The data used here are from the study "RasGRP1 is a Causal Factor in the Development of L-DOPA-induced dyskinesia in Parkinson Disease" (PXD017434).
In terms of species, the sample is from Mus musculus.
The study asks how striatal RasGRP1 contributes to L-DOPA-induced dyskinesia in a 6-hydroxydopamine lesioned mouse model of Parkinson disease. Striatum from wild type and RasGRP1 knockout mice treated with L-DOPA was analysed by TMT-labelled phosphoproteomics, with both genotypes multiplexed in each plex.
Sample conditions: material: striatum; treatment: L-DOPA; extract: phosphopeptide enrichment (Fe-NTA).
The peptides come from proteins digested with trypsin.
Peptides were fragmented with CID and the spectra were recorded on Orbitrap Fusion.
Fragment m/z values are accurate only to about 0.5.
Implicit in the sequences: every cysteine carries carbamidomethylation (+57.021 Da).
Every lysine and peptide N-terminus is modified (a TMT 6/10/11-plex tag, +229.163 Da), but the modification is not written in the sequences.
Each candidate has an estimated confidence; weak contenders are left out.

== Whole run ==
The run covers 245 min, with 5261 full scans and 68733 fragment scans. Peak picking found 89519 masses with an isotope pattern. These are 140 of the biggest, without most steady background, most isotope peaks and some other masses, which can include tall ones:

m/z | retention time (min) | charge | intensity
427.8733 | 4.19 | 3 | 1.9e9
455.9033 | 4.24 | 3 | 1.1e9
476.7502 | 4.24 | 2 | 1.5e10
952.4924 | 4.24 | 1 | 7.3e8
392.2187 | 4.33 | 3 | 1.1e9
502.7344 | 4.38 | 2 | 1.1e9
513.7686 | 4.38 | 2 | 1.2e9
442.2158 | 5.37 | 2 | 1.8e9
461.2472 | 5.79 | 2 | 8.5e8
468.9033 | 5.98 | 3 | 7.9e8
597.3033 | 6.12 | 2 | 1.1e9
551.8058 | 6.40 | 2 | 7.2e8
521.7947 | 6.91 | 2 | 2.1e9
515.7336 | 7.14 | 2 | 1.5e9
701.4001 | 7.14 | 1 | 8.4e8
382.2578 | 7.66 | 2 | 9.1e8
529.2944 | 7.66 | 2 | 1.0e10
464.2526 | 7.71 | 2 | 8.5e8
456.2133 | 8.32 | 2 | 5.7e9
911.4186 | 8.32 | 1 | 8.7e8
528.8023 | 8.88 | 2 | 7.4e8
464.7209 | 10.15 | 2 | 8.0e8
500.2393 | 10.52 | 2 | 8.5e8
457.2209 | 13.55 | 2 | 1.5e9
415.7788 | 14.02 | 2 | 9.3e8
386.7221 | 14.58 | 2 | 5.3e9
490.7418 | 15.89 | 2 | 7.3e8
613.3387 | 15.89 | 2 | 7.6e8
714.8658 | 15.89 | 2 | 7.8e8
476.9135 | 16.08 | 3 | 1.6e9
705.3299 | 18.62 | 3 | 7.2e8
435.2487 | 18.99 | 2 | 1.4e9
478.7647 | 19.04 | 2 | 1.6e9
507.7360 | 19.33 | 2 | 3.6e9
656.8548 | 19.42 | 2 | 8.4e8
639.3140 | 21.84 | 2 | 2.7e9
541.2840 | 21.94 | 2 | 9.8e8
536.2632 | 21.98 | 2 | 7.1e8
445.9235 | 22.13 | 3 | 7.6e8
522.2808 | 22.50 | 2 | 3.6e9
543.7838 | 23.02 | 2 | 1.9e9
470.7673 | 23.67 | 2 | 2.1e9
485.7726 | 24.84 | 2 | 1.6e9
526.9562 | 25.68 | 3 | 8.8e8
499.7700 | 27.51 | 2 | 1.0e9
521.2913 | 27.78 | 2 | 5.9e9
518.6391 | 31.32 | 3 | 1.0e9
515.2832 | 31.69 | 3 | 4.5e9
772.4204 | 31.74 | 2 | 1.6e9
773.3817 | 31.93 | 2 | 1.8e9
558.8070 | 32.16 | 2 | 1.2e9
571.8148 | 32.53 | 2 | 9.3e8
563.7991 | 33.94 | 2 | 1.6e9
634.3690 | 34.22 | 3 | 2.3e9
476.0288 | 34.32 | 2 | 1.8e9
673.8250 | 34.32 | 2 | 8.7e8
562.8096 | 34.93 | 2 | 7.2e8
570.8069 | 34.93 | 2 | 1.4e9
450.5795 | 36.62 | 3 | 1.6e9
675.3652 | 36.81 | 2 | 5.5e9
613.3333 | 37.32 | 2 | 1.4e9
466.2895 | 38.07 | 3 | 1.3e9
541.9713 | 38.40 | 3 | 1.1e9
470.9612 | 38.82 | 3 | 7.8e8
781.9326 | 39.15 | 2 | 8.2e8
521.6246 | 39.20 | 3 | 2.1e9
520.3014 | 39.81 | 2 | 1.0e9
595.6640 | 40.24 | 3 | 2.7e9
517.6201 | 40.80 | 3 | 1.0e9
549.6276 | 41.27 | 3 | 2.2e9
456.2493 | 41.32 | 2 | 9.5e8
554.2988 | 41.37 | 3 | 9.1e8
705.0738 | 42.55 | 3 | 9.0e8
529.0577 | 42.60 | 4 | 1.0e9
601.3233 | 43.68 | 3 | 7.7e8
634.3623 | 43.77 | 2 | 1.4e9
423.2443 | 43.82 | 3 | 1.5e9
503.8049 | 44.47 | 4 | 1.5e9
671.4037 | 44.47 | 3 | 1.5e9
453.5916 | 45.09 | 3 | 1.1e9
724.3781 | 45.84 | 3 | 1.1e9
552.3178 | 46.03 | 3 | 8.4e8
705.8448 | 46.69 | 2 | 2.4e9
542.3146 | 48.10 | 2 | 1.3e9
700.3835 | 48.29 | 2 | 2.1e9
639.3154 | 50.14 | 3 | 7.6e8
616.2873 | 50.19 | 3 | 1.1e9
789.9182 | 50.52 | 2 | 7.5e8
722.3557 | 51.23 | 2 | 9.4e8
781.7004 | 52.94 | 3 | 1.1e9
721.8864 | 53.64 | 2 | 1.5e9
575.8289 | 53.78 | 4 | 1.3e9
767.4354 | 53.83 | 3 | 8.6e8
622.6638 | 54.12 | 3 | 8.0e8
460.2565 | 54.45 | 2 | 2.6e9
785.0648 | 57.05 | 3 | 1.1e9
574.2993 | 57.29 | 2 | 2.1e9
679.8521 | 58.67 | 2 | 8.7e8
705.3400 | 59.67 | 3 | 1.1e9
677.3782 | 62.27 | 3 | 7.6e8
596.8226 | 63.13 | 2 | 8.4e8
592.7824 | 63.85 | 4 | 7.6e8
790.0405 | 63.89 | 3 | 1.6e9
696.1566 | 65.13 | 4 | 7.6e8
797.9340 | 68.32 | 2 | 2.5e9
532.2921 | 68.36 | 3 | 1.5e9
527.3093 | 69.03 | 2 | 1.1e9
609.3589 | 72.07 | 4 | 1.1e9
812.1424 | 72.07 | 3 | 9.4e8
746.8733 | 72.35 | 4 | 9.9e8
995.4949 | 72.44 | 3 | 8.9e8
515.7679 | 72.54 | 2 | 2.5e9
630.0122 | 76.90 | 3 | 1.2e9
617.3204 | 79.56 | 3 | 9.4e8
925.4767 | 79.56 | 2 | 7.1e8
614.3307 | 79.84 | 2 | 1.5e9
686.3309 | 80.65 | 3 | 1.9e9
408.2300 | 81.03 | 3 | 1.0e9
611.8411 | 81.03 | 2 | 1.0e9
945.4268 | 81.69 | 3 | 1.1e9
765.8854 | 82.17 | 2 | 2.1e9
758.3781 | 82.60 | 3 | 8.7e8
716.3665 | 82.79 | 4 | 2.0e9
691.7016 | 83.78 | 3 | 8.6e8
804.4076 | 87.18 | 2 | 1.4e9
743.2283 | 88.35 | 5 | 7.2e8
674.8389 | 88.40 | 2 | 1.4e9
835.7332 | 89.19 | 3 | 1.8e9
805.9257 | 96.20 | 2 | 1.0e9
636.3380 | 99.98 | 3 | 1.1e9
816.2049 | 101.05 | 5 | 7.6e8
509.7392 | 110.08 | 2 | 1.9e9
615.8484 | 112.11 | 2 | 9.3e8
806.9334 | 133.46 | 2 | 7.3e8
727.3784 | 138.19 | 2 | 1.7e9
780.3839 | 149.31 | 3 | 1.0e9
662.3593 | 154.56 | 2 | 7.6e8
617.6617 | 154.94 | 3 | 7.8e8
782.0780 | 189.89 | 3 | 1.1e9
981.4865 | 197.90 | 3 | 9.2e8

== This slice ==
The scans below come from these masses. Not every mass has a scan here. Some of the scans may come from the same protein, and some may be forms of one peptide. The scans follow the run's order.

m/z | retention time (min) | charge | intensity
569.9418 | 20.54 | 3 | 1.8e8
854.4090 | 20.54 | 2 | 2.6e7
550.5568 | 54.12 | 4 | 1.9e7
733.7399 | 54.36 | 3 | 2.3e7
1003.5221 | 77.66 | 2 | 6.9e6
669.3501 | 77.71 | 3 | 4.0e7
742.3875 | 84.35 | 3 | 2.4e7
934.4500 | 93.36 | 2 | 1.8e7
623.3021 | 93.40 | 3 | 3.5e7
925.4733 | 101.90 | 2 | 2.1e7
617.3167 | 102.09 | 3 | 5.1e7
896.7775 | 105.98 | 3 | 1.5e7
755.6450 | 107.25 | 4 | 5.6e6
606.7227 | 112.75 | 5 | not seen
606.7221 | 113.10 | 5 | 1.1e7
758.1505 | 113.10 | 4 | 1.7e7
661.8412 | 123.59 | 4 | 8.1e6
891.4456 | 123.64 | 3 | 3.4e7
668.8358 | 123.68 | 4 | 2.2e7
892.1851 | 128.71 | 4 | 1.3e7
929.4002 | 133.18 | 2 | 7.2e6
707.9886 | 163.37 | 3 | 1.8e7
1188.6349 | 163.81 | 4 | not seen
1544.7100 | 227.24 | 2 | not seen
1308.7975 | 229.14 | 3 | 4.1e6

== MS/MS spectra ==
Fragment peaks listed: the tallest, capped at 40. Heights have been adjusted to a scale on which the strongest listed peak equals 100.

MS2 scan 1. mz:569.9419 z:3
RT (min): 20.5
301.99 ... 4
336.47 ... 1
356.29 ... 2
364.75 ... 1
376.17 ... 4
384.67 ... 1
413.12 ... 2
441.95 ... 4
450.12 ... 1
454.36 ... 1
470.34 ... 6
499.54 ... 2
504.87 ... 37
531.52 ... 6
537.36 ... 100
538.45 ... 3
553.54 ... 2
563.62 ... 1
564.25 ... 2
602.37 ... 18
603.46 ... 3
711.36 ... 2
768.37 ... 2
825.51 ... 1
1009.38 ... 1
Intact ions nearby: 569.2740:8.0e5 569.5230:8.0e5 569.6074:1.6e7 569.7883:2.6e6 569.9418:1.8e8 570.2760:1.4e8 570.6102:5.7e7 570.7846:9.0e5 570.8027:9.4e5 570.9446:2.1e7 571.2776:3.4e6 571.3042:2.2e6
Likeliest peptide: SHGAEGGGGS[Phospho]PEK
Confidence: 0.99
Competing matches: -
From: Ubiquitin carboxyl-terminal hydrolase MINDY-1 (Mindy1, Q76LS9)
Interpreted peaks: y3(2+) at 301.99, y1 at 376.17, b7(2+) at 413.12, b8(2+) at 441.95, b9(2+) at 470.34, y8(2+) at 499.54, b10-H3PO4(2+) at 504.87, parent-H3PO4(3+) at 537.36, y3 or b11(2+) at 602.37, b6 at 768.37

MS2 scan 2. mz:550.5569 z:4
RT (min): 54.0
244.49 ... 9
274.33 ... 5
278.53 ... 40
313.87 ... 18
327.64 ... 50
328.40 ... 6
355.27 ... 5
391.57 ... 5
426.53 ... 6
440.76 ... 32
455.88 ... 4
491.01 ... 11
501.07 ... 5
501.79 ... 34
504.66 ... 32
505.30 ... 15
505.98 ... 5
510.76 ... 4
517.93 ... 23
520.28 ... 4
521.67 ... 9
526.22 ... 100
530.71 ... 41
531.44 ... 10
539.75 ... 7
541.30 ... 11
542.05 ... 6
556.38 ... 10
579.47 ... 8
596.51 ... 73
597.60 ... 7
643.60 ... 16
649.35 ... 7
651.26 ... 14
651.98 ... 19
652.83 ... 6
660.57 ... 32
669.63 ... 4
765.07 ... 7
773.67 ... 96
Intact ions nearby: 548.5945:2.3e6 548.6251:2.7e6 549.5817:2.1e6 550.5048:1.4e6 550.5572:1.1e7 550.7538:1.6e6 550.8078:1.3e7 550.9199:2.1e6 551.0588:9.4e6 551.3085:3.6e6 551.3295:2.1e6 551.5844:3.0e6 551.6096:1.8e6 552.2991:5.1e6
Likeliest peptide: TRS[Phospho]PEQPGTKPPLPR
Confidence: 0.90
Competing matches: -
From: Capping protein inhibiting regulator of actin like (Cracdl, E9Q3M9)
Interpreted peaks: b2(2+) at 244.49, b3-H3PO4(2+) at 278.53, b3(2+) or b4-H3PO4(2+) at 327.64, b5(2+) or y10(3+) at 440.76, b6-H3PO4(2+) at 455.88, b6(2+) or b7-H3PO4(2+) at 504.66, parent-H3PO4(4+) at 526.22, b10(3+) at 541.30, b3-H3PO4 at 556.38, y5 at 579.47, y9(2+) at 596.51, b13(3+) at 643.60, y10(2+) at 660.57, y12(2+) at 773.67

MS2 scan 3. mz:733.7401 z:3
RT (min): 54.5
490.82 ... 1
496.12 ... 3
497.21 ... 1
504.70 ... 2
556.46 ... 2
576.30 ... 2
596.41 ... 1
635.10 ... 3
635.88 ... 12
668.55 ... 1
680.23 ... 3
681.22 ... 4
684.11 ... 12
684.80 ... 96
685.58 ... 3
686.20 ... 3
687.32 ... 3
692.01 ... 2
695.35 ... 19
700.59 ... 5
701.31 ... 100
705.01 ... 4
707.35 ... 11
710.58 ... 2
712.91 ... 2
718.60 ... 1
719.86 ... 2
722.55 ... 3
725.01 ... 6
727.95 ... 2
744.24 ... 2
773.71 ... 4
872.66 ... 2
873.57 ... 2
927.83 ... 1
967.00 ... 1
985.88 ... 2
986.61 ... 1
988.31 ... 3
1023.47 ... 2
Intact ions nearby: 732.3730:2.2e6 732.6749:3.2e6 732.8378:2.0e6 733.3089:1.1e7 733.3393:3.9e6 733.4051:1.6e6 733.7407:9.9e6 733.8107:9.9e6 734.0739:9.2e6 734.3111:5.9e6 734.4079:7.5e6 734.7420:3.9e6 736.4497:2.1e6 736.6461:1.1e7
Likeliest peptide: TRS[Phospho]PEQPGTKPPLPR
Confidence: 0.50
Competing matches: T[Phospho]RSPEQPGTKPPLPR - 0.05
The fragments leave the site open.
From: Capping protein inhibiting regulator of actin like (Cracdl, E9Q3M9), if the peptide is right
Interpreted peaks under the best match: b3-H3PO4 at 556.46, parent-H3PO4(3+) at 701.31, y11(2+) at 725.01, parent-H2O(3+) at 727.95, y12(2+) at 773.71

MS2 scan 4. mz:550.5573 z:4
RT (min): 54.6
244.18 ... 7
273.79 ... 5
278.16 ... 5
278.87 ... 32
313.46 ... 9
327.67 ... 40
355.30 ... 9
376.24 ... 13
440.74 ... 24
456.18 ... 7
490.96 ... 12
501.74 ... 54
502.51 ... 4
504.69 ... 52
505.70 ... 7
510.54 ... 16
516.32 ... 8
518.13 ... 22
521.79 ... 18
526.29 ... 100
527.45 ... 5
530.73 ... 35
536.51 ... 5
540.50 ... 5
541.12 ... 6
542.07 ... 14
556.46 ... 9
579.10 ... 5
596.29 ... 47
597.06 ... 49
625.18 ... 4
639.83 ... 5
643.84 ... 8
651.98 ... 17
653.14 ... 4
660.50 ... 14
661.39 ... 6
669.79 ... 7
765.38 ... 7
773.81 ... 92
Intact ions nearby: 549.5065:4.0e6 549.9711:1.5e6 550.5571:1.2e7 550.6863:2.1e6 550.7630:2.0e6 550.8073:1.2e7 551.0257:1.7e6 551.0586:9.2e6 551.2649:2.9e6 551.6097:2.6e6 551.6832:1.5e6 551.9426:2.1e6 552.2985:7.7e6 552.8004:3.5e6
Same precursor as scan 2. Shared peaks include that scan's b2(2+), y9(2+), y10(2+) and y12(2+).
Likeliest peptide: TRS[Phospho]PEQPGTKPPLPR
Confidence: 0.90
Competing matches: -
From: Capping protein inhibiting regulator of actin like (Cracdl, E9Q3M9)
Interpreted peaks: b2(2+) at 244.18, b3-H3PO4(2+) at 278.87, b3(2+) or b4-H3PO4(2+) at 327.67, b4(2+) at 376.24, b5(2+) or y10(3+) at 440.74, b6(2+) or b7-H3PO4(2+) at 504.69, parent-H3PO4(4+) at 526.29, b3-H3PO4 at 556.46, y9(2+) at 596.29, y10(2+) at 660.50, y12(2+) at 773.81

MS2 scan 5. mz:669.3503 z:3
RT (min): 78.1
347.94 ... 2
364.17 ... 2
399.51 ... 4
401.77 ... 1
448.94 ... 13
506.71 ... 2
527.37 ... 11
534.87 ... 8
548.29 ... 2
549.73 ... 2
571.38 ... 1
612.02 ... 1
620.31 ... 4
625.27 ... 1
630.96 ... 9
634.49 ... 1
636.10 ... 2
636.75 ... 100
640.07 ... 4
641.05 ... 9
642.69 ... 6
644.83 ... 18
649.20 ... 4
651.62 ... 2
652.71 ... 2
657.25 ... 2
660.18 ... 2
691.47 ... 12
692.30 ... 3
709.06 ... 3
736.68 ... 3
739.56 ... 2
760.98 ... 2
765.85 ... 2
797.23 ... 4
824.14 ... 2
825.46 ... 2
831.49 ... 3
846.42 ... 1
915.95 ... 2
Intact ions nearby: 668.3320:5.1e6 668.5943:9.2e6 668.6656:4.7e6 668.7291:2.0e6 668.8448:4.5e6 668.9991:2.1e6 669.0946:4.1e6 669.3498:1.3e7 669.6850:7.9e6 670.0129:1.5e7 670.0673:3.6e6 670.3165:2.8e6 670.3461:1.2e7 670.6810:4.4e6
Likeliest peptide: DLS[Phospho]PSEGDVAPPKR
Confidence: 0.99
Competing matches: -
From: Capping protein inhibiting regulator of actin like (Cracdl, E9Q3M9)
Interpreted peaks: y5(2+) at 399.51, y6(2+) at 448.94, b3-H3PO4 at 527.37, y8(2+) at 534.87, parent-H3PO4(3+) at 636.75, b10(2+) at 641.05, y11(2+) at 691.47, y13(2+) at 831.49

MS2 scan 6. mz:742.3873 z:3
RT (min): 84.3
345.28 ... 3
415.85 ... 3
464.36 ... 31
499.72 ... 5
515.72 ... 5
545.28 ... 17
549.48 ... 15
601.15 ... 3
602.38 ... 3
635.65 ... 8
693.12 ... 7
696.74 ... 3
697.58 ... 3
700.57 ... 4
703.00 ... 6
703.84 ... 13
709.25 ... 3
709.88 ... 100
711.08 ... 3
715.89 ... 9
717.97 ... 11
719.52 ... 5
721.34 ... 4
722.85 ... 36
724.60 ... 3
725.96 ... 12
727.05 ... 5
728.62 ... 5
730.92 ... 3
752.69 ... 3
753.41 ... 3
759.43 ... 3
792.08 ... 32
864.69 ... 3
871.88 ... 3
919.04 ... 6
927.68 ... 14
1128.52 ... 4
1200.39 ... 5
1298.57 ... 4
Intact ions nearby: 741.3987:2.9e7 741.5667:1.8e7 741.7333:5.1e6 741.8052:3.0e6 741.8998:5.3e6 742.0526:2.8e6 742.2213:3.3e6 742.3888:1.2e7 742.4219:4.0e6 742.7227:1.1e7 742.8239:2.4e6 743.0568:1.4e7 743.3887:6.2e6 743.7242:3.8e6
Likeliest peptide: DMS[Phospho]PSEGDVAPPKK
Confidence: 0.98
Competing matches: -
From: Capping protein inhibiting regulator of actin like (Cracdl, E9Q3M9)
Interpreted peaks: b1 at 345.28, y3(2+) at 415.85, y4(2+) at 464.36, b8-H3PO4(2+) at 515.72, b3-H3PO4 at 545.28, y6(2+) at 549.48, b10-H3PO4(2+) at 601.15, y8(2+) at 635.65, parent-H3PO4(3+) at 709.88, y11(2+) at 792.08, y4 at 927.68, b8 at 1128.52, b10 at 1298.57

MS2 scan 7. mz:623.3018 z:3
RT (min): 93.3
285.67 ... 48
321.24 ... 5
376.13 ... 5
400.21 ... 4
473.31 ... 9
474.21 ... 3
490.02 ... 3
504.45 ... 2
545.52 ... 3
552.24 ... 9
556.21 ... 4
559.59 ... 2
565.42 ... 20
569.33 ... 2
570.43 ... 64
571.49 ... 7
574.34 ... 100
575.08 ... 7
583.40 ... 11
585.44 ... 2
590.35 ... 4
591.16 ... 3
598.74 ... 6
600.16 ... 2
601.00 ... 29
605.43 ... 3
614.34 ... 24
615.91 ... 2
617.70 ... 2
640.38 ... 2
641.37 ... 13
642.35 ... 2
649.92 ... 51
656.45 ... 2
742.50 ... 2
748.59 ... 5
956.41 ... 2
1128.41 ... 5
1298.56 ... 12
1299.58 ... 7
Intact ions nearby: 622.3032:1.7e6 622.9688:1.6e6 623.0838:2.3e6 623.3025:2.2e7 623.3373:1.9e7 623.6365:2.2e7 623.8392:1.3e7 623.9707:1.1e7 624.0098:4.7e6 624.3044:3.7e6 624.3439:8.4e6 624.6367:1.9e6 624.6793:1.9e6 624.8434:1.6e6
Compared with scan 6, this peptide measures about 357.26 Da lighter. Recurring here: scan 6's b8 and b10. Shifted by that mass, divided by the ion's charge: scan 6's y4 to 570.43 (y3 here), y4(2+) to 285.67 (y3(2+) here).
Likeliest peptide: DMSPS[Phospho]EGDVAPPK
Confidence: 0.55
Competing matches: DMS[Phospho]PSEGDVAPPK - 0.45
The fragments leave the site open.
From: Capping protein inhibiting regulator of actin like (Cracdl, E9Q3M9)
Interpreted peaks under the best match: y3(2+) at 285.67, y4(2+) at 321.24, y1 at 376.13, y2 at 473.31, y2 isotope at 474.21, y3-H2O at 552.24, b9-H3PO4(2+) at 565.42, y3 at 570.43, y3 isotope at 571.49, b10-H3PO4(2+) at 601.00, b9(2+) at 614.34, y4 at 641.37, b10(2+) at 649.92, b6 at 956.41, b8 at 1128.41, b10 at 1298.56, b10 isotope at 1299.58

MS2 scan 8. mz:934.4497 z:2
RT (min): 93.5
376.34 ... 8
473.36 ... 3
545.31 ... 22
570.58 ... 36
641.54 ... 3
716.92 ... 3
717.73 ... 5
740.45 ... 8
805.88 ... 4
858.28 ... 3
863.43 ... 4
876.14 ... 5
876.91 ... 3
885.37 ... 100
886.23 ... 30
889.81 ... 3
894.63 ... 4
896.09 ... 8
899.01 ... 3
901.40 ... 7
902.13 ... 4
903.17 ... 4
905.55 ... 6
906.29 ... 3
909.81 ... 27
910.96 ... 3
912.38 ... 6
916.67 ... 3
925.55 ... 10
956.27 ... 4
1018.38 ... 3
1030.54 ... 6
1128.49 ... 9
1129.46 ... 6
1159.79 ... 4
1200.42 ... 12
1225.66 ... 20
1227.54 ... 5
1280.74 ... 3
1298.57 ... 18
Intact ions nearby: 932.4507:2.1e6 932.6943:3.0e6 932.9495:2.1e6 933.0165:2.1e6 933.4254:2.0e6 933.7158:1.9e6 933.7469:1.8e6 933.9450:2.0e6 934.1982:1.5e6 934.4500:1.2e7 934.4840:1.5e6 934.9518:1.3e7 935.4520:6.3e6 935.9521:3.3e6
Compared with scan 6, the neutral mass is about 357.26 Da lighter. The peaks in common include that scan's b8 and b10. Shifted by that mass: that scan's y4 to 570.58 (y3 here).
Likeliest peptide: DMS[Phospho]PSEGDVAPPK
Confidence: 0.98
Competing matches: -
From: Capping protein inhibiting regulator of actin like (Cracdl, E9Q3M9)
Interpreted peaks: y1 at 376.34, y2 at 473.36, b3-H3PO4 at 545.31, y3 at 570.58, y4 at 641.54, y5 or b4 at 740.45, b6-H3PO4 at 858.28, parent-H3PO4(2+) at 885.37, y7-H2O at 894.63, parent-H2O(2+) at 925.55, b6 at 956.27, b8-H3PO4 at 1030.54, b8 at 1128.49, b10-H3PO4 at 1200.42, y10 at 1225.66, b9 at 1227.54, b10-H2O at 1280.74, b10 at 1298.57

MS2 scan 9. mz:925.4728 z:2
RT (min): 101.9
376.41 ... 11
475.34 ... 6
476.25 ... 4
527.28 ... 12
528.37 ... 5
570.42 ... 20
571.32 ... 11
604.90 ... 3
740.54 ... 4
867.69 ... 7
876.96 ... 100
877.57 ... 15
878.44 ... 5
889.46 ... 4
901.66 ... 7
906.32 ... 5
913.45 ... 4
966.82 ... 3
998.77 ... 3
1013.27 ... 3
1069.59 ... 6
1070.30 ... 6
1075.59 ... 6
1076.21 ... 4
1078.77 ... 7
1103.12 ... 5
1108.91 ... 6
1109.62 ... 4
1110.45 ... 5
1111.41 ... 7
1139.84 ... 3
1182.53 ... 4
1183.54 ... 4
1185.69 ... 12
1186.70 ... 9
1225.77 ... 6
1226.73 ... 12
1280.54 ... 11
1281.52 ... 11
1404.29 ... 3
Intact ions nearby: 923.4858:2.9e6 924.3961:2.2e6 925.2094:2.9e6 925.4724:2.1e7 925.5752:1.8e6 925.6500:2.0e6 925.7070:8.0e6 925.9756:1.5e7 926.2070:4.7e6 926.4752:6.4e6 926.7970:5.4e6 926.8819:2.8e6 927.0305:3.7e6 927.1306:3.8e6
Likeliest peptide: DLS[Phospho]PSEGDVAPPK
Confidence: 0.85
Competing matches: -
From: Capping protein inhibiting regulator of actin like (Cracdl, E9Q3M9)
Interpreted peaks: y1 at 376.41, b3-H3PO4 at 527.28, b3-H3PO4 isotope at 528.37, y3 at 570.42, y5 at 740.54, parent-H3PO4(2+) at 876.96, b8 at 1110.45, b10-H3PO4 at 1182.53, y10 at 1225.77, b10 at 1280.54

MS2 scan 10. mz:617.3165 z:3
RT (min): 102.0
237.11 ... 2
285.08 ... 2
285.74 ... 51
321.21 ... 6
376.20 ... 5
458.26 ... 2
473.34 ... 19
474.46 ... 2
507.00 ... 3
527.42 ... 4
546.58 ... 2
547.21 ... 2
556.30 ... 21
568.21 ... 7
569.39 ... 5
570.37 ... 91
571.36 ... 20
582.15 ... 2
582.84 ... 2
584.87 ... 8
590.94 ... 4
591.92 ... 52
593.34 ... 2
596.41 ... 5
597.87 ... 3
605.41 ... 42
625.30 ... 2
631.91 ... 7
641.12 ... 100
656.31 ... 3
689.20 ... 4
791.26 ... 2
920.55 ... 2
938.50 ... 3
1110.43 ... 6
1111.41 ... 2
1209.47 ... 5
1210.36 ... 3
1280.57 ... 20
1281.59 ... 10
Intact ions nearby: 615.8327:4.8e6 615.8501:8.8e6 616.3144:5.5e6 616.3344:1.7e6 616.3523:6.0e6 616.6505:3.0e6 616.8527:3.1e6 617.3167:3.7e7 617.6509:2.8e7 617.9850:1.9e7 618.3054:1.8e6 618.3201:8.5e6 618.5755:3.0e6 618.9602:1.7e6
The same neutral mass as scan 9, in a different charge state and at about the same time. Shared peaks include scan 9's b8, b10, y1 and y3.
Likeliest peptide: DLS[Phospho]PSEGDVAPPK
Confidence: 0.99
Competing matches: -
From: Capping protein inhibiting regulator of actin like (Cracdl, E9Q3M9)
Interpreted peaks: y2(2+) at 237.11, y3(2+) at 285.74, y4(2+) at 321.21, y1 at 376.20, b2 at 458.26, y2 at 473.34, y2 isotope at 474.46, b8-H3PO4(2+) at 507.00, b3-H3PO4 at 527.42, y3 at 570.37, y3 isotope at 571.36, b10-H3PO4(2+) at 591.92, b9-H2O(2+) at 596.41, b9(2+) at 605.41, b3 at 625.30, b10-H2O(2+) at 631.91, b10(2+) at 641.12, b6 at 938.50, b8 at 1110.43, b9 at 1209.47, b9 isotope at 1210.36, b10 at 1280.57, b10 isotope at 1281.59

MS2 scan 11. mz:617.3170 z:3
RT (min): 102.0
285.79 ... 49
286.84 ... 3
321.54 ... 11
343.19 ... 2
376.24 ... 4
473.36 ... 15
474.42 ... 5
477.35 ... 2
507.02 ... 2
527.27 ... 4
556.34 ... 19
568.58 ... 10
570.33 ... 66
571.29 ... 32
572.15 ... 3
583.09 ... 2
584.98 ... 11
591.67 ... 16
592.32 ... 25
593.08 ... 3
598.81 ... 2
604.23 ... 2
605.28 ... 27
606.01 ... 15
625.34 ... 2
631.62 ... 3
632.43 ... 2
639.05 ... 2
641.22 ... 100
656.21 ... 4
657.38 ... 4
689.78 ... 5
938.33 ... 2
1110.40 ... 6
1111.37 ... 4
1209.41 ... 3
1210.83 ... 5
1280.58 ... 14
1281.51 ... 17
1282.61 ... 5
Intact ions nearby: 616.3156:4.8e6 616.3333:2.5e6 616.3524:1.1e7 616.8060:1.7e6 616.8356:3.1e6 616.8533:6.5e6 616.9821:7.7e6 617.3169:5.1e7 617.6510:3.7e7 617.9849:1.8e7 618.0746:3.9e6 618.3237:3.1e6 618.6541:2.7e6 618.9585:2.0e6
The same precursor as scan 10 and at about the same time. Shared peaks include that scan's b9, b9(2+), b10, y1, y2, y3, y3(2+) and y4(2+).
Likeliest peptide: DLS[Phospho]PSEGDVAPPK
Confidence: 0.98
Competing matches: -
From: Capping protein inhibiting regulator of actin like (Cracdl, E9Q3M9)
Interpreted peaks: y3(2+) at 285.79, y4(2+) at 321.54, y1 at 376.24, y2 at 473.36, y2 isotope at 474.42, b3-H3PO4 at 527.27, y3 at 570.33, y3 isotope at 571.29, parent-H3PO4(3+) at 584.98, b10-H3PO4(2+) at 591.67, b9(2+) at 605.28, b3 at 625.34, b10(2+) or y4 at 641.22, b11(2+) at 689.78, b6 at 938.33, b8 at 1110.40, b8 isotope at 1111.37, b9 at 1209.41, b10 at 1280.58

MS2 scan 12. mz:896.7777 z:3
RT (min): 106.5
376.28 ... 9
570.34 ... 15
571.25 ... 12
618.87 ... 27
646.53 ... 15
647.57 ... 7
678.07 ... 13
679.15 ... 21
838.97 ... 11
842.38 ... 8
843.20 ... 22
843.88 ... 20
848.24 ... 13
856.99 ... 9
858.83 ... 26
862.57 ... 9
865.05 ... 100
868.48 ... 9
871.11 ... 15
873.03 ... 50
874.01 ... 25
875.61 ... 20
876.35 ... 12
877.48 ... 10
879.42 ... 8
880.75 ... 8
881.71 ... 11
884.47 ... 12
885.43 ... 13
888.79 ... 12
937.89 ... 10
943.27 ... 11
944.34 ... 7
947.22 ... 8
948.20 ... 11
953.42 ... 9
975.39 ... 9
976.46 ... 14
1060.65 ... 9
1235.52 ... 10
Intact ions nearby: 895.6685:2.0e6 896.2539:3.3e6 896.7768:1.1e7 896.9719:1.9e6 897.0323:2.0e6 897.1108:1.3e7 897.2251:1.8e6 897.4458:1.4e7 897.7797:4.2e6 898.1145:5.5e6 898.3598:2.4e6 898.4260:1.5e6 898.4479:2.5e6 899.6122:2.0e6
Likeliest peptide: IM[Oxidation]APPERDMS[Phospho]PPEGDVAPPK
Confidence: 0.65
Competing matches: IMAPPERDM[Oxidation]S[Phospho]PPEGDVAPPK - 0.20
The fragments leave the site open.
From: Capping protein inhibiting regulator of actin like (Cracdl, E9Q3M9)
Interpreted peaks under the best match: y1 at 376.28, y3 at 570.34, b14-H3PO4(2+) at 868.48, b13-NH3(2+) at 880.75, b6 at 884.47, b13(2+) at 888.79, b16-H3PO4(2+) or b15(2+) at 975.39, y10 at 1235.52

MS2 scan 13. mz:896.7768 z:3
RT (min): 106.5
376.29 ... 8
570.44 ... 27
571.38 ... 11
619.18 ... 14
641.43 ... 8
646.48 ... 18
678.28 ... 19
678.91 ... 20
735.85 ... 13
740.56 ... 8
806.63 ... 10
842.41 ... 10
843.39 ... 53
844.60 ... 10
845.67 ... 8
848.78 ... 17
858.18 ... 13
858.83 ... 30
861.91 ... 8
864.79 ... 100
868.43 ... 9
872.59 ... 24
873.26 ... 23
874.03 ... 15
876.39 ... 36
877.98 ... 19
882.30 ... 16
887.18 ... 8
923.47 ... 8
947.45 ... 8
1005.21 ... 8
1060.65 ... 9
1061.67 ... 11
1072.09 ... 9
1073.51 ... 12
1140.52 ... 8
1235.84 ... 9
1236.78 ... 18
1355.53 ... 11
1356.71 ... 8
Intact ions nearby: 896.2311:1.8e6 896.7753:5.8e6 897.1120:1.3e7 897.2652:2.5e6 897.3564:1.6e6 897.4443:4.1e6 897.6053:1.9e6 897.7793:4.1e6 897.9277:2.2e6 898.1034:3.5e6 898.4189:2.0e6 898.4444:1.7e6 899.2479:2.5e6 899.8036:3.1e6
Likeliest peptide: IMAPPERDM[Oxidation]S[Phospho]PPEGDVAPPK
Confidence: 0.55
Competing matches: IM[Oxidation]APPERDMS[Phospho]PPEGDVAPPK - 0.35
The fragments leave the site open.
From: Capping protein inhibiting regulator of actin like (Cracdl, E9Q3M9)
Interpreted peaks under the best match: y1 at 376.29, y3 or b8(2+) at 570.44, y4 at 641.43, b10-H3PO4(2+) at 678.28, y5 at 740.56, y14-H3PO4(2+) at 861.91, b6 or b14-H3PO4(2+) at 868.43, y10 at 1235.84

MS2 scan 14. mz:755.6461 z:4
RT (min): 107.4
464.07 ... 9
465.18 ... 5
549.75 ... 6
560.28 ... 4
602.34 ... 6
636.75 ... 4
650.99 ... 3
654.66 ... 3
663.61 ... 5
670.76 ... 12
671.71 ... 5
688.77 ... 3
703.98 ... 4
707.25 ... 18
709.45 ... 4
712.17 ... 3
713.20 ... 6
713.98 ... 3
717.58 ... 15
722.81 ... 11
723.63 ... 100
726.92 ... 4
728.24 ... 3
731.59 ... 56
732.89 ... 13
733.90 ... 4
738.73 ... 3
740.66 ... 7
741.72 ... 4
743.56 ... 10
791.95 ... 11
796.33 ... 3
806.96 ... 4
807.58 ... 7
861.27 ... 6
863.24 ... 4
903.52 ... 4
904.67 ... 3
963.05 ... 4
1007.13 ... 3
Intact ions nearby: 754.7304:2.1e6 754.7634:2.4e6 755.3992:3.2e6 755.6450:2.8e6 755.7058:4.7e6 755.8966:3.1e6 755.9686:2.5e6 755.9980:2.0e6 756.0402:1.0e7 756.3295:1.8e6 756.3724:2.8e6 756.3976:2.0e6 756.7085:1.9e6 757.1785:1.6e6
Likeliest peptide: IMAPPERDMS[Phospho]PSEGDVAPPKK
Confidence: 0.90
Competing matches: -
From: Capping protein inhibiting regulator of actin like (Cracdl, E9Q3M9)
Interpreted peaks: b10-H3PO4(2+) at 670.76, parent-H3PO4(4+) at 731.59, y10(2+) at 743.56, y11(2+) at 791.95

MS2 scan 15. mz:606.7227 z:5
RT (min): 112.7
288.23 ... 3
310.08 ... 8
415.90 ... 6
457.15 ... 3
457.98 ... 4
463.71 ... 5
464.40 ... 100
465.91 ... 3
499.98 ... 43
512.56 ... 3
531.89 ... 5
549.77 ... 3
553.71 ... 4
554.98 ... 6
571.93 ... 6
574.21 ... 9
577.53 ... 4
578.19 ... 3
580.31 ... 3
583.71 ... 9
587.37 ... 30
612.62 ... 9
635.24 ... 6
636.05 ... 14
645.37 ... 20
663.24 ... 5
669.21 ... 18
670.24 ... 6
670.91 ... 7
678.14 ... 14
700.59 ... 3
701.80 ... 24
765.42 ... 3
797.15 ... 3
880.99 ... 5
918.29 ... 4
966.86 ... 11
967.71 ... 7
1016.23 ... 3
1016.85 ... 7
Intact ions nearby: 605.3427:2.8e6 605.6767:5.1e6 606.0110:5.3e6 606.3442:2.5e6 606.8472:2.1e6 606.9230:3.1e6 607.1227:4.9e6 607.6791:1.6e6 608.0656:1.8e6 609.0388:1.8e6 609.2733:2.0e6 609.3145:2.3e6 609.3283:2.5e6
Likeliest peptide: IMAPPERDMS[Phospho]PPEGDVAPPKK
Confidence: 0.90
Competing matches: -
From: Capping protein inhibiting regulator of actin like (Cracdl, E9Q3M9)
Interpreted peaks: y3(2+) at 415.90, y4(2+) at 464.40, y5(2+) at 499.98, b9(2+) at 636.05, b15(2+) at 966.86

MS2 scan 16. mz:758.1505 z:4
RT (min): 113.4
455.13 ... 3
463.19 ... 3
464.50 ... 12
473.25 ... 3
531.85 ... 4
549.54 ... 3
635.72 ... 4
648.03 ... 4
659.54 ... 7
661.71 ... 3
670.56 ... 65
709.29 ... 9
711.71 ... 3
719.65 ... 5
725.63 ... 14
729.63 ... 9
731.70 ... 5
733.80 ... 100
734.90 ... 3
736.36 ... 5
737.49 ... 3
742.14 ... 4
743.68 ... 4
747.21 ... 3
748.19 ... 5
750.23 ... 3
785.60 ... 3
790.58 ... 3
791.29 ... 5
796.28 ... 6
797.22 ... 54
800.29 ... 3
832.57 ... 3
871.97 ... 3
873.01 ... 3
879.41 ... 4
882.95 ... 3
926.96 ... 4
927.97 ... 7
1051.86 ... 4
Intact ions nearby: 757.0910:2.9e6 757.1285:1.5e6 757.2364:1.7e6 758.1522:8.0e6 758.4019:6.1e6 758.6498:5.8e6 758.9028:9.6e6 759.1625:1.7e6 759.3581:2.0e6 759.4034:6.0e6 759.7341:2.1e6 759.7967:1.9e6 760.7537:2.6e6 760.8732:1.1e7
Likeliest peptide: IMAPPERDMS[Phospho]PPEGDVAPPKK
Confidence: 0.90
Competing matches: -
From: Capping protein inhibiting regulator of actin like (Cracdl, E9Q3M9)
Interpreted peaks: y4(2+) at 464.50, b10-H3PO4(2+) at 670.56, parent-H3PO4(4+) at 733.80, y11(2+) at 797.22

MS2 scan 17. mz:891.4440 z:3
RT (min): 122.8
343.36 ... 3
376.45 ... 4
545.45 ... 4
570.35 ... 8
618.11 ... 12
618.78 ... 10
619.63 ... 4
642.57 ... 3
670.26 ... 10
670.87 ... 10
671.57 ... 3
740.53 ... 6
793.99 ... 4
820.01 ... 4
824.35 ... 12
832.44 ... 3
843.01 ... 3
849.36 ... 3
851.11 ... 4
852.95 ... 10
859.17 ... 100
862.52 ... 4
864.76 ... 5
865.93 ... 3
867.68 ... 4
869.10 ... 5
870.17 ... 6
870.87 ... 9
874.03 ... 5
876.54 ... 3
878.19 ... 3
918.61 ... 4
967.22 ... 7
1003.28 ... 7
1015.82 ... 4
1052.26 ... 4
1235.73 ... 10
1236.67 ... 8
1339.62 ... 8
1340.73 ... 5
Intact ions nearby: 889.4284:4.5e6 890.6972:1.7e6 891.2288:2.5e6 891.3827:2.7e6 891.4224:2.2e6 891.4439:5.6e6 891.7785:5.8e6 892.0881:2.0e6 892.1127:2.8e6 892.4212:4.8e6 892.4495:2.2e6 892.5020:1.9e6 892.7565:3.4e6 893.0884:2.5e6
Likeliest peptide: IMAPPERDMS[Phospho]PPEGDVAPPK
Confidence: 0.90
Competing matches: -
From: Capping protein inhibiting regulator of actin like (Cracdl, E9Q3M9)
Interpreted peaks: b1 at 343.36, y1 at 376.45, b3 at 545.45, y3 or b8(2+) at 570.35, y10(2+) at 618.11, b4 at 642.57, b10-H3PO4(2+) at 670.26, y5 at 740.53, parent-H3PO4(3+) at 859.17, b17-H3PO4(2+) at 1003.28, y10 at 1235.73, y10 isotope at 1236.67, b10-H3PO4 at 1339.62, b10-H3PO4 isotope at 1340.73

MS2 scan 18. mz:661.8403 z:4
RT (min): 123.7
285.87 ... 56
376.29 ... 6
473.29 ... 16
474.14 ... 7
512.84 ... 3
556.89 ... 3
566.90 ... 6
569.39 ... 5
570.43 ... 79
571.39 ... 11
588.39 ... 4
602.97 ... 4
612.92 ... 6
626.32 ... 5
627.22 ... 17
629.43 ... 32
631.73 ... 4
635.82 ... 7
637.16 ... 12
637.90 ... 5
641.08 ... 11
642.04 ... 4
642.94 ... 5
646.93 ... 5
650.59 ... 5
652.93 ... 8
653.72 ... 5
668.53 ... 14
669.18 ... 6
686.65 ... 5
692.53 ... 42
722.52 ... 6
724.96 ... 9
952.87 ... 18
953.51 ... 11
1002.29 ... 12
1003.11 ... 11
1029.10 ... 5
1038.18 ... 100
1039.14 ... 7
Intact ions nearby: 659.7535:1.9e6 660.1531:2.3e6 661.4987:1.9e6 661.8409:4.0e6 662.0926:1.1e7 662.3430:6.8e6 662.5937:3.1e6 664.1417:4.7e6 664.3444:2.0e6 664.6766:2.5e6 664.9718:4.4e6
Relative to scan 11, the neutral mass is about 794.40 Da heavier. Recurring here: that scan's y1, y2, y3 and y3(2+).
Likeliest peptide: IMAPPERDLS[Phospho]PSEGDVAPPK
Confidence: 0.70
Competing matches: IMAPPERDLSPS[Phospho]EGDVAPPK - 0.30
The fragments leave the site open.
From: Capping protein inhibiting regulator of actin like (Cracdl, E9Q3M9)
Interpreted peaks under the best match: y3(2+) at 285.87, y1 at 376.29, y2 at 473.29, y3 at 570.43, y3 isotope at 571.39, b9(2+) at 627.22, y4 at 641.08, y4 isotope at 642.04, y16(3+) at 668.53, b15(2+) or y16-H3PO4(2+) at 952.87, y16(2+) or b16(2+) at 1002.29, b17-H2O(2+) at 1029.10, b17(2+) at 1038.18

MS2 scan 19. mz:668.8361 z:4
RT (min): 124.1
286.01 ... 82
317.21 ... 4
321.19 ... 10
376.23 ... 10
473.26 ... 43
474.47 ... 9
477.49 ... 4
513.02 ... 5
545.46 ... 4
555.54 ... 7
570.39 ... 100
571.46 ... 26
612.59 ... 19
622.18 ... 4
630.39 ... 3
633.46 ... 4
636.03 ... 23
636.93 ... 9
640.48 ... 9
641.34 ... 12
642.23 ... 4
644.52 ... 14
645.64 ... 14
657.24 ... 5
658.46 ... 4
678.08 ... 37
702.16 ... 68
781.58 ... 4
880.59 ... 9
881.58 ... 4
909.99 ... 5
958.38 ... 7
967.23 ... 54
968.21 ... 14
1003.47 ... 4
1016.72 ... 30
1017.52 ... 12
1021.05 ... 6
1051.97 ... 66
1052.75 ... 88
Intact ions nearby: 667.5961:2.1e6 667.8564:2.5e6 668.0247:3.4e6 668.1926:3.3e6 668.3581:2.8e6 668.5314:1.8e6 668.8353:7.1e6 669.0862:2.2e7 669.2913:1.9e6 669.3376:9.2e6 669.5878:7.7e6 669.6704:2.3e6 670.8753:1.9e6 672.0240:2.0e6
Likeliest peptide: IMAPPERDMS[Phospho]PPEGDVAPPK
Confidence: 0.99
Competing matches: -
From: Capping protein inhibiting regulator of actin like (Cracdl, E9Q3M9)
Interpreted peaks: y4(2+) at 321.19, y1 at 376.23, y2 at 473.26, b3 at 545.46, y3 at 570.39, y3 isotope at 571.46, b9(2+) at 636.03, y4 at 641.34, parent-H3PO4(4+) at 644.52, y11(2+) at 702.16, b17-H3PO4(2+) at 1003.47, b16(2+) at 1016.72, b17(2+) at 1051.97

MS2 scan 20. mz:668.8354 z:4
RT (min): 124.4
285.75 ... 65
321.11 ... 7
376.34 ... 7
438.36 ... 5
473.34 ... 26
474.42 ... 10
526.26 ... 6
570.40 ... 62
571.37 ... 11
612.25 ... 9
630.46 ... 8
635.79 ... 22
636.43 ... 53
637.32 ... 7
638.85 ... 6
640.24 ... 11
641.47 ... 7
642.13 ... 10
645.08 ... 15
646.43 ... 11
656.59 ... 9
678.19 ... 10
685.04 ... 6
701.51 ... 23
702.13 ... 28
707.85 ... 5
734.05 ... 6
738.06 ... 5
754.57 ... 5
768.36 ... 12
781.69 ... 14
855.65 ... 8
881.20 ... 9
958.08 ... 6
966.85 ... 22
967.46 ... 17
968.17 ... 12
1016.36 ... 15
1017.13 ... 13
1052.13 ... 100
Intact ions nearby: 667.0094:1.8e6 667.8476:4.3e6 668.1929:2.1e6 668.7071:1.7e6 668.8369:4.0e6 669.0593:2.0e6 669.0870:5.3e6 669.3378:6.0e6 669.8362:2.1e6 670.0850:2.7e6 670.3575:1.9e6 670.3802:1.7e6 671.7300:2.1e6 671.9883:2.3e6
Same precursor as scan 19 and at about the same time. Recurring here: that scan's b9(2+), b17(2+), y1, y2, y3, y4(2+) and y11(2+).
Likeliest peptide: IMAPPERDMS[Phospho]PPEGDVAPPK
Confidence: 0.99
Competing matches: -
From: Capping protein inhibiting regulator of actin like (Cracdl, E9Q3M9)
Interpreted peaks: y3(2+) at 285.75, y4(2+) at 321.11, y1 at 376.34, y2 at 473.34, y3 at 570.40, y3 isotope at 571.37, b9(2+) at 635.79, y11(2+) at 702.13, y6 at 855.65, b13(2+) at 881.20, b15-H2O(2+) at 958.08, b15(2+) or y16-H3PO4(2+) at 966.85, y16(2+) or b16(2+) at 1016.36, b17(2+) at 1052.13

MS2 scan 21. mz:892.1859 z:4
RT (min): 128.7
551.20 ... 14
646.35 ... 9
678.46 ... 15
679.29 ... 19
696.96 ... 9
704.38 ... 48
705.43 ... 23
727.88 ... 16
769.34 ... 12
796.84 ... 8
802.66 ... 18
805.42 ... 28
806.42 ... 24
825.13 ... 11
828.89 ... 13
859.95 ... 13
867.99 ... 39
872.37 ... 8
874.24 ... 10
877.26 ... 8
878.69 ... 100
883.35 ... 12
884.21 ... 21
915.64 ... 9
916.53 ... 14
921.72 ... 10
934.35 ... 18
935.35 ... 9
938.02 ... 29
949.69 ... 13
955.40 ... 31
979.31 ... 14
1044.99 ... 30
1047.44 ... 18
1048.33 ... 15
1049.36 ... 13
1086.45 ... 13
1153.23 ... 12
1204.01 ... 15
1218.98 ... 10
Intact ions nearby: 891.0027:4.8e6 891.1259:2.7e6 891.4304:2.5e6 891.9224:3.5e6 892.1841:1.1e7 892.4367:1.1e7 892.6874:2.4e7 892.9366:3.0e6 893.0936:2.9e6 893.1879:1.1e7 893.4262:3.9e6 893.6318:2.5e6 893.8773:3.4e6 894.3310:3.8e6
Likeliest peptide: DTSLPKGDT[Phospho]PPPETITDTNLETPSDTER
Confidence: 0.60
Competing matches: DTSLPKGDTPPPET[Phospho]ITDTNLETPSDTER - 0.10; DTSLPKGDTPPPETIT[Phospho]DTNLETPSDTER - 0.10; DTSLPKGDTPPPETITDT[Phospho]NLETPSDTER - 0.05
The fragments leave the site open.
From: Capping protein inhibiting regulator of actin like (Cracdl, E9Q3M9)
Interpreted peaks under the best match: b4 at 646.35, b9-H3PO4(2+) at 678.46, y6 at 704.38, y6 isotope at 705.43, y14(2+) at 796.84, y7 at 805.42, parent-H3PO4(4+) at 867.99, y8 at 934.35, y8 isotope at 935.35, b15(2+) at 1044.99, y9 at 1047.44

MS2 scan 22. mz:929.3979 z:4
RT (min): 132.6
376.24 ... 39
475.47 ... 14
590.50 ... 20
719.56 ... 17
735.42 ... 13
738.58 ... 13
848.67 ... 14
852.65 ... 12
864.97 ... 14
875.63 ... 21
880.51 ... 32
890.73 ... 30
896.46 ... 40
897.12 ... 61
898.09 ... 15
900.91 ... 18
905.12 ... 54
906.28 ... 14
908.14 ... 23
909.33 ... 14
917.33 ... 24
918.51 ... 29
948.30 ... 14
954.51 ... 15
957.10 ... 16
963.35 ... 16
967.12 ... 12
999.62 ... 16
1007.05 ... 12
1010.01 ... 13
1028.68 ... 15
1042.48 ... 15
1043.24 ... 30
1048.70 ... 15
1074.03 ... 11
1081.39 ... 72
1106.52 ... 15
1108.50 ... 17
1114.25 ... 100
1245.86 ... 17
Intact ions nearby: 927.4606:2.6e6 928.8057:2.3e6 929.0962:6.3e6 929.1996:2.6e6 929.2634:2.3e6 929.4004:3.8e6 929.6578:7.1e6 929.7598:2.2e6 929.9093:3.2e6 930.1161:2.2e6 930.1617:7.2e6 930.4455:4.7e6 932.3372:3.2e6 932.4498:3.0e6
Likeliest peptide: none found

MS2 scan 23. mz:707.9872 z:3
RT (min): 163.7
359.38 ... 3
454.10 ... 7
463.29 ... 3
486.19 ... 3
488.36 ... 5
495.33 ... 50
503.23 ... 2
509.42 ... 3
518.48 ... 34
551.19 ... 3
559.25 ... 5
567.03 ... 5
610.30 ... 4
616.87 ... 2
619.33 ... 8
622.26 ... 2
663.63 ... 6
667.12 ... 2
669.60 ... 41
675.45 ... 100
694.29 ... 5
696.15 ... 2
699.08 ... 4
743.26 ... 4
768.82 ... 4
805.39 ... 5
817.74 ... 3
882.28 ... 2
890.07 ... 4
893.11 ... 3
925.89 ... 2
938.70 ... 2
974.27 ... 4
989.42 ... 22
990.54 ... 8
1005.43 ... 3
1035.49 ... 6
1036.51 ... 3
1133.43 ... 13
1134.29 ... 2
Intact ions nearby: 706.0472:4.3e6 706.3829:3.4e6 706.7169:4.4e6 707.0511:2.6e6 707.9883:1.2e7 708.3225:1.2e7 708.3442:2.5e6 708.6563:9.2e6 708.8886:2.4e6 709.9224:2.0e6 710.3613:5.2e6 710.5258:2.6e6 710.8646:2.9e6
Likeliest peptide: ASYAS[Phospho]TDQPSWMELAR
Confidence: 0.80
Competing matches: ASYAST[Phospho]DQPSWMELAR - 0.15
The fragments leave the site open.
From: Capping protein inhibiting regulator of actin like (Cracdl, E9Q3M9)
Interpreted peaks under the best match: y3 at 359.38, y4 at 488.36, y8(2+) at 495.33, b8-H3PO4(2+) at 518.48, b3 at 551.19, y9(2+) at 559.25, b10-H3PO4(2+) at 610.30, y10(2+) at 616.87, y5 at 619.33, b4 at 622.26, parent-H3PO4(3+) at 675.45, b12-H3PO4(2+) at 768.82, y6 at 805.39, b14-H3PO4(2+) at 890.07, y8 at 989.42, y8 isotope at 990.54, b7 at 1005.43, b8-H3PO4 at 1035.49, b8-H3PO4 isotope at 1036.51, b8 at 1133.43, b8 isotope at 1134.29

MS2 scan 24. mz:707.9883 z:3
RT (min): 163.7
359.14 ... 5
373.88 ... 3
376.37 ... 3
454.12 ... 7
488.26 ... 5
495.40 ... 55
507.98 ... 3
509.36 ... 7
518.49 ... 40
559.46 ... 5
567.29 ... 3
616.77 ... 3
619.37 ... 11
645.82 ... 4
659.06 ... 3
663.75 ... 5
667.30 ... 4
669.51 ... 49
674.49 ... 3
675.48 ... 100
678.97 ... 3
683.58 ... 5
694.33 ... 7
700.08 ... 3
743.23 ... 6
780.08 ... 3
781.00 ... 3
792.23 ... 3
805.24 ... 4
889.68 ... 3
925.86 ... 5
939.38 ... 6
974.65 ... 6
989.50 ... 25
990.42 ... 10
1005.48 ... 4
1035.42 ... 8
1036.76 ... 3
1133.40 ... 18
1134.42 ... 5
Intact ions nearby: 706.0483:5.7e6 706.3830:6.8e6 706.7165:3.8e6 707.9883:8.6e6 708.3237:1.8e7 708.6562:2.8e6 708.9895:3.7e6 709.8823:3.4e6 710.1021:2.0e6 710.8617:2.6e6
Likeliest peptide: ASYAS[Phospho]TDQPSWMELAR
Confidence: 0.55
Competing matches: AS[Phospho]YASTDQPSWMELAR - 0.35; ASYAST[Phospho]DQPSWMELAR - 0.10
The fragments leave the site open.
From: Capping protein inhibiting regulator of actin like (Cracdl, E9Q3M9)
Interpreted peaks under the best match: y3 at 359.14, y4 at 488.26, y8(2+) at 495.40, b8-H3PO4(2+) at 518.49, y9(2+) at 559.46, y10(2+) at 616.77, y5 at 619.37, y11(2+) at 667.30, parent-H3PO4(3+) at 675.48, y6 at 805.24, b15(2+) at 974.65, y8 at 989.50, y8 isotope at 990.42, b7 at 1005.48, b8-H3PO4 at 1035.42, b8 at 1133.40, b8 isotope at 1134.42

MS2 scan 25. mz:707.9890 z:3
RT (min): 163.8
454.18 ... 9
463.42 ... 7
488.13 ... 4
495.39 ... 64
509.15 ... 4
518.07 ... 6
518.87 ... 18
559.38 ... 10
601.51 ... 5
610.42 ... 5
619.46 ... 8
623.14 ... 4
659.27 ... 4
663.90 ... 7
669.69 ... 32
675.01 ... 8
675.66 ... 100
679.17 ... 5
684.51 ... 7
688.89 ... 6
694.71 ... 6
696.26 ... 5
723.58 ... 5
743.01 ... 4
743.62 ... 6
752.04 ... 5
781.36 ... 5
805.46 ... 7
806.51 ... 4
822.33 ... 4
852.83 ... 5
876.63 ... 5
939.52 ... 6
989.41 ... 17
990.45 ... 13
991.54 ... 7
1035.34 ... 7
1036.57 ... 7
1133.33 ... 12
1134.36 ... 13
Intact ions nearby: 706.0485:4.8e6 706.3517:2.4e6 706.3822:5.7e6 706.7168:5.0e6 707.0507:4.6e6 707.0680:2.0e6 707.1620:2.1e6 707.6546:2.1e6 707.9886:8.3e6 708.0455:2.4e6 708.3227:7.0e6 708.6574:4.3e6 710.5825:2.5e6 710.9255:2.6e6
Likeliest peptide: ASYAS[Phospho]TDQPSWMELAR
Confidence: 0.40
Competing matches: ASYAST[Phospho]DQPSWMELAR - 0.25; AS[Phospho]YASTDQPSWMELAR - 0.20
The fragments leave the site open.
From: Capping protein inhibiting regulator of actin like (Cracdl, E9Q3M9)
Interpreted peaks under the best match: b7-H3PO4(2+) at 454.18, y4 at 488.13, y8(2+) at 495.39, y9(2+) at 559.38, b10-H3PO4(2+) at 610.42, y5 at 619.46, parent-H3PO4(3+) at 675.66, y6 at 805.46, y6 isotope at 806.51, y8 at 989.41, y8 isotope at 990.45, b8-H3PO4 at 1035.34, b8 at 1133.33

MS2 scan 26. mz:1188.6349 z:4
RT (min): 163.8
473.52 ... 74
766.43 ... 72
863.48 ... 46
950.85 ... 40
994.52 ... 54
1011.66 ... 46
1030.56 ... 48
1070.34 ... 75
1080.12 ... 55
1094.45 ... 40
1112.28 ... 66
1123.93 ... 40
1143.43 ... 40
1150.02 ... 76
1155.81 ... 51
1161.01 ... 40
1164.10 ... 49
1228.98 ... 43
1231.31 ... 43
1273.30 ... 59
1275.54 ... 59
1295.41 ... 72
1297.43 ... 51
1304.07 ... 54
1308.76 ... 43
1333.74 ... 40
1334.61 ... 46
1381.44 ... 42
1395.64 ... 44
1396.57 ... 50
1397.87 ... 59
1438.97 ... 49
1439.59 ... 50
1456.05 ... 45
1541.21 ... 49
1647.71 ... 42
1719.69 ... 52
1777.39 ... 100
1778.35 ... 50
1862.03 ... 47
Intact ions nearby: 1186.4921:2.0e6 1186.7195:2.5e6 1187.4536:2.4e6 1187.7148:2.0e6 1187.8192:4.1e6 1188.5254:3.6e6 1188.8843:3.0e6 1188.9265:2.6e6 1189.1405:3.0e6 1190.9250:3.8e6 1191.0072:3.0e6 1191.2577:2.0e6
Likeliest peptide: QDQSVQKEEELTLVVVPRPEGVGTESSTAPAPS[Phospho]PPVPK with an M+1 precursor
Confidence: 0.45
Competing matches: -
From: Capping protein inhibiting regulator of actin like (Cracdl, E9Q3M9), if the peptide is right
Interpreted peaks: y2 at 473.52, y5 at 766.43, b13(2+) or y18(2+) at 994.52, y7 at 1030.56, parent-H3PO4(4+) at 1164.10, y26(2+) at 1439.59, b26(2+) at 1647.71, b29(2+) at 1777.39

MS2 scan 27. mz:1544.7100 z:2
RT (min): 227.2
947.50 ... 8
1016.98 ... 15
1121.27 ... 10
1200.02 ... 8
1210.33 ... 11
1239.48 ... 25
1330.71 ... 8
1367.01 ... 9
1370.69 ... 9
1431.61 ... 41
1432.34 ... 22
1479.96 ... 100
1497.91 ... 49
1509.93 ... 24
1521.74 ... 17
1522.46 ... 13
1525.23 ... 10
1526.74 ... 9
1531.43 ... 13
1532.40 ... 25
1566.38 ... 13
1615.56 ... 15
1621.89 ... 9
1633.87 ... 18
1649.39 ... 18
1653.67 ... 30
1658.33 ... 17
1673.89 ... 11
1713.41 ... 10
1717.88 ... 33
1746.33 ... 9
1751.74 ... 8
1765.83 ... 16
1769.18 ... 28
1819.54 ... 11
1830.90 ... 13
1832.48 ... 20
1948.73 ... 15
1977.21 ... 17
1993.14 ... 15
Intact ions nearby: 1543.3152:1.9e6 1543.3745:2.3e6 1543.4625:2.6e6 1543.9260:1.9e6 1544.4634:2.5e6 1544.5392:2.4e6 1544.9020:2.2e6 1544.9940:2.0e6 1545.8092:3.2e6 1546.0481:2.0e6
Likeliest peptide: none found

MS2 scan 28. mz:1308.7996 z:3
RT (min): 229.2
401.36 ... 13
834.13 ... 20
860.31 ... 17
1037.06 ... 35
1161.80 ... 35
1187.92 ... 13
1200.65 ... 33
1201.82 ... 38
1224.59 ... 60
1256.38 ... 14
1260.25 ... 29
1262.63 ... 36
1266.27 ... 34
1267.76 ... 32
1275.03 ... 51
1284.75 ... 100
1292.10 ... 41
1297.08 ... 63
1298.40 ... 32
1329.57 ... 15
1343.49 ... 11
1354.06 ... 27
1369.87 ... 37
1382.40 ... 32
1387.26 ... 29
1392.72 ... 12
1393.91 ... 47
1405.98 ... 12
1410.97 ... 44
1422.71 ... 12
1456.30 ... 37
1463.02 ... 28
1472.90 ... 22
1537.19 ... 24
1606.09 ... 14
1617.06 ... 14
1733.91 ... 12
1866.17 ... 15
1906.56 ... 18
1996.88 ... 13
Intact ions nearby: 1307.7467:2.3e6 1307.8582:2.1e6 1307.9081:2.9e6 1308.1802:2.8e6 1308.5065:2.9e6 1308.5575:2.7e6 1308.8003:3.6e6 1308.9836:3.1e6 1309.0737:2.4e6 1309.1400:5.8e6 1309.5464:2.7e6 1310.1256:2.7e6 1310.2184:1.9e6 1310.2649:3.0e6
Likeliest peptide: no confident match

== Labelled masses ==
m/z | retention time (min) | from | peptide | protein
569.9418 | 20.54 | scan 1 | SHGAEGGGGS[Phospho]PEK | Mindy1
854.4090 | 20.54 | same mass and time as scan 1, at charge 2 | SHGAEGGGGS[Phospho]PEK | Mindy1
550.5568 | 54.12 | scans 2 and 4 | TRS[Phospho]PEQPGTKPPLPR | Cracdl
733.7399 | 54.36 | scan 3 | TRS[Phospho]PEQPGTKPPLPR (uncertain) | Cracdl, if the peptide is right
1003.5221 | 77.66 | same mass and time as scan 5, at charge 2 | DLS[Phospho]PSEGDVAPPKR | Cracdl
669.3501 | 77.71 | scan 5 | DLS[Phospho]PSEGDVAPPKR | Cracdl
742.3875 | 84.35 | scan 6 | DMS[Phospho]PSEGDVAPPKK | Cracdl
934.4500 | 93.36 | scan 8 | DMS[Phospho]PSEGDVAPPK | Cracdl
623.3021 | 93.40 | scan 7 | DMSPS[Phospho]EGDVAPPK (site uncertain) | Cracdl
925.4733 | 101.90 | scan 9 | DLS[Phospho]PSEGDVAPPK | Cracdl
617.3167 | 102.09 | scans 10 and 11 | DLS[Phospho]PSEGDVAPPK | Cracdl
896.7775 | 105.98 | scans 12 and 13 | IM[Oxidation]APPERDMS[Phospho]PPEGDVAPPK (site uncertain) | Cracdl
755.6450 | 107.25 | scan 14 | IMAPPERDMS[Phospho]PSEGDVAPPKK | Cracdl
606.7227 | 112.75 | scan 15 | IMAPPERDMS[Phospho]PPEGDVAPPKK | Cracdl
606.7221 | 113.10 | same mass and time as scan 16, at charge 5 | IMAPPERDMS[Phospho]PPEGDVAPPKK | Cracdl
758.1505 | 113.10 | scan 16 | IMAPPERDMS[Phospho]PPEGDVAPPKK | Cracdl
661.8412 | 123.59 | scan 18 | IMAPPERDLS[Phospho]PSEGDVAPPK (site uncertain) | Cracdl
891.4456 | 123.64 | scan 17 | IMAPPERDMS[Phospho]PPEGDVAPPK | Cracdl
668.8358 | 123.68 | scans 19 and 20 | IMAPPERDMS[Phospho]PPEGDVAPPK | Cracdl
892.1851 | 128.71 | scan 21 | DTSLPKGDT[Phospho]PPPETITDTNLETPSDTER (site uncertain) | Cracdl
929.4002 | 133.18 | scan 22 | unlabelled | -
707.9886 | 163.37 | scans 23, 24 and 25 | ASYAS[Phospho]TDQPSWMELAR (site uncertain) | Cracdl
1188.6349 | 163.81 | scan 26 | QDQSVQKEEELTLVVVPRPEGVGTESSTAPAPS[Phospho]PPVPK with an M+1 precursor (only a guess) | Cracdl, if the peptide is right
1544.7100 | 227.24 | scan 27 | unlabelled | -
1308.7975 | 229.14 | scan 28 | unlabelled | -

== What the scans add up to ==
- Scans 2, 4, 5, 6, 7, 8, 9, 10, 11, 12, 13, 14, 15, 16, 17, 18, 19, 20, 21, 23, 24 and 25: 11 peptides of Capping protein inhibiting regulator of actin like (Cracdl, E9Q3M9). These scans cover residues 498-518, 561-581, 603-623, 652-679, 959-973 and 1146-1161 of its 1175 residues. Scans 3 and 26 may belong here too.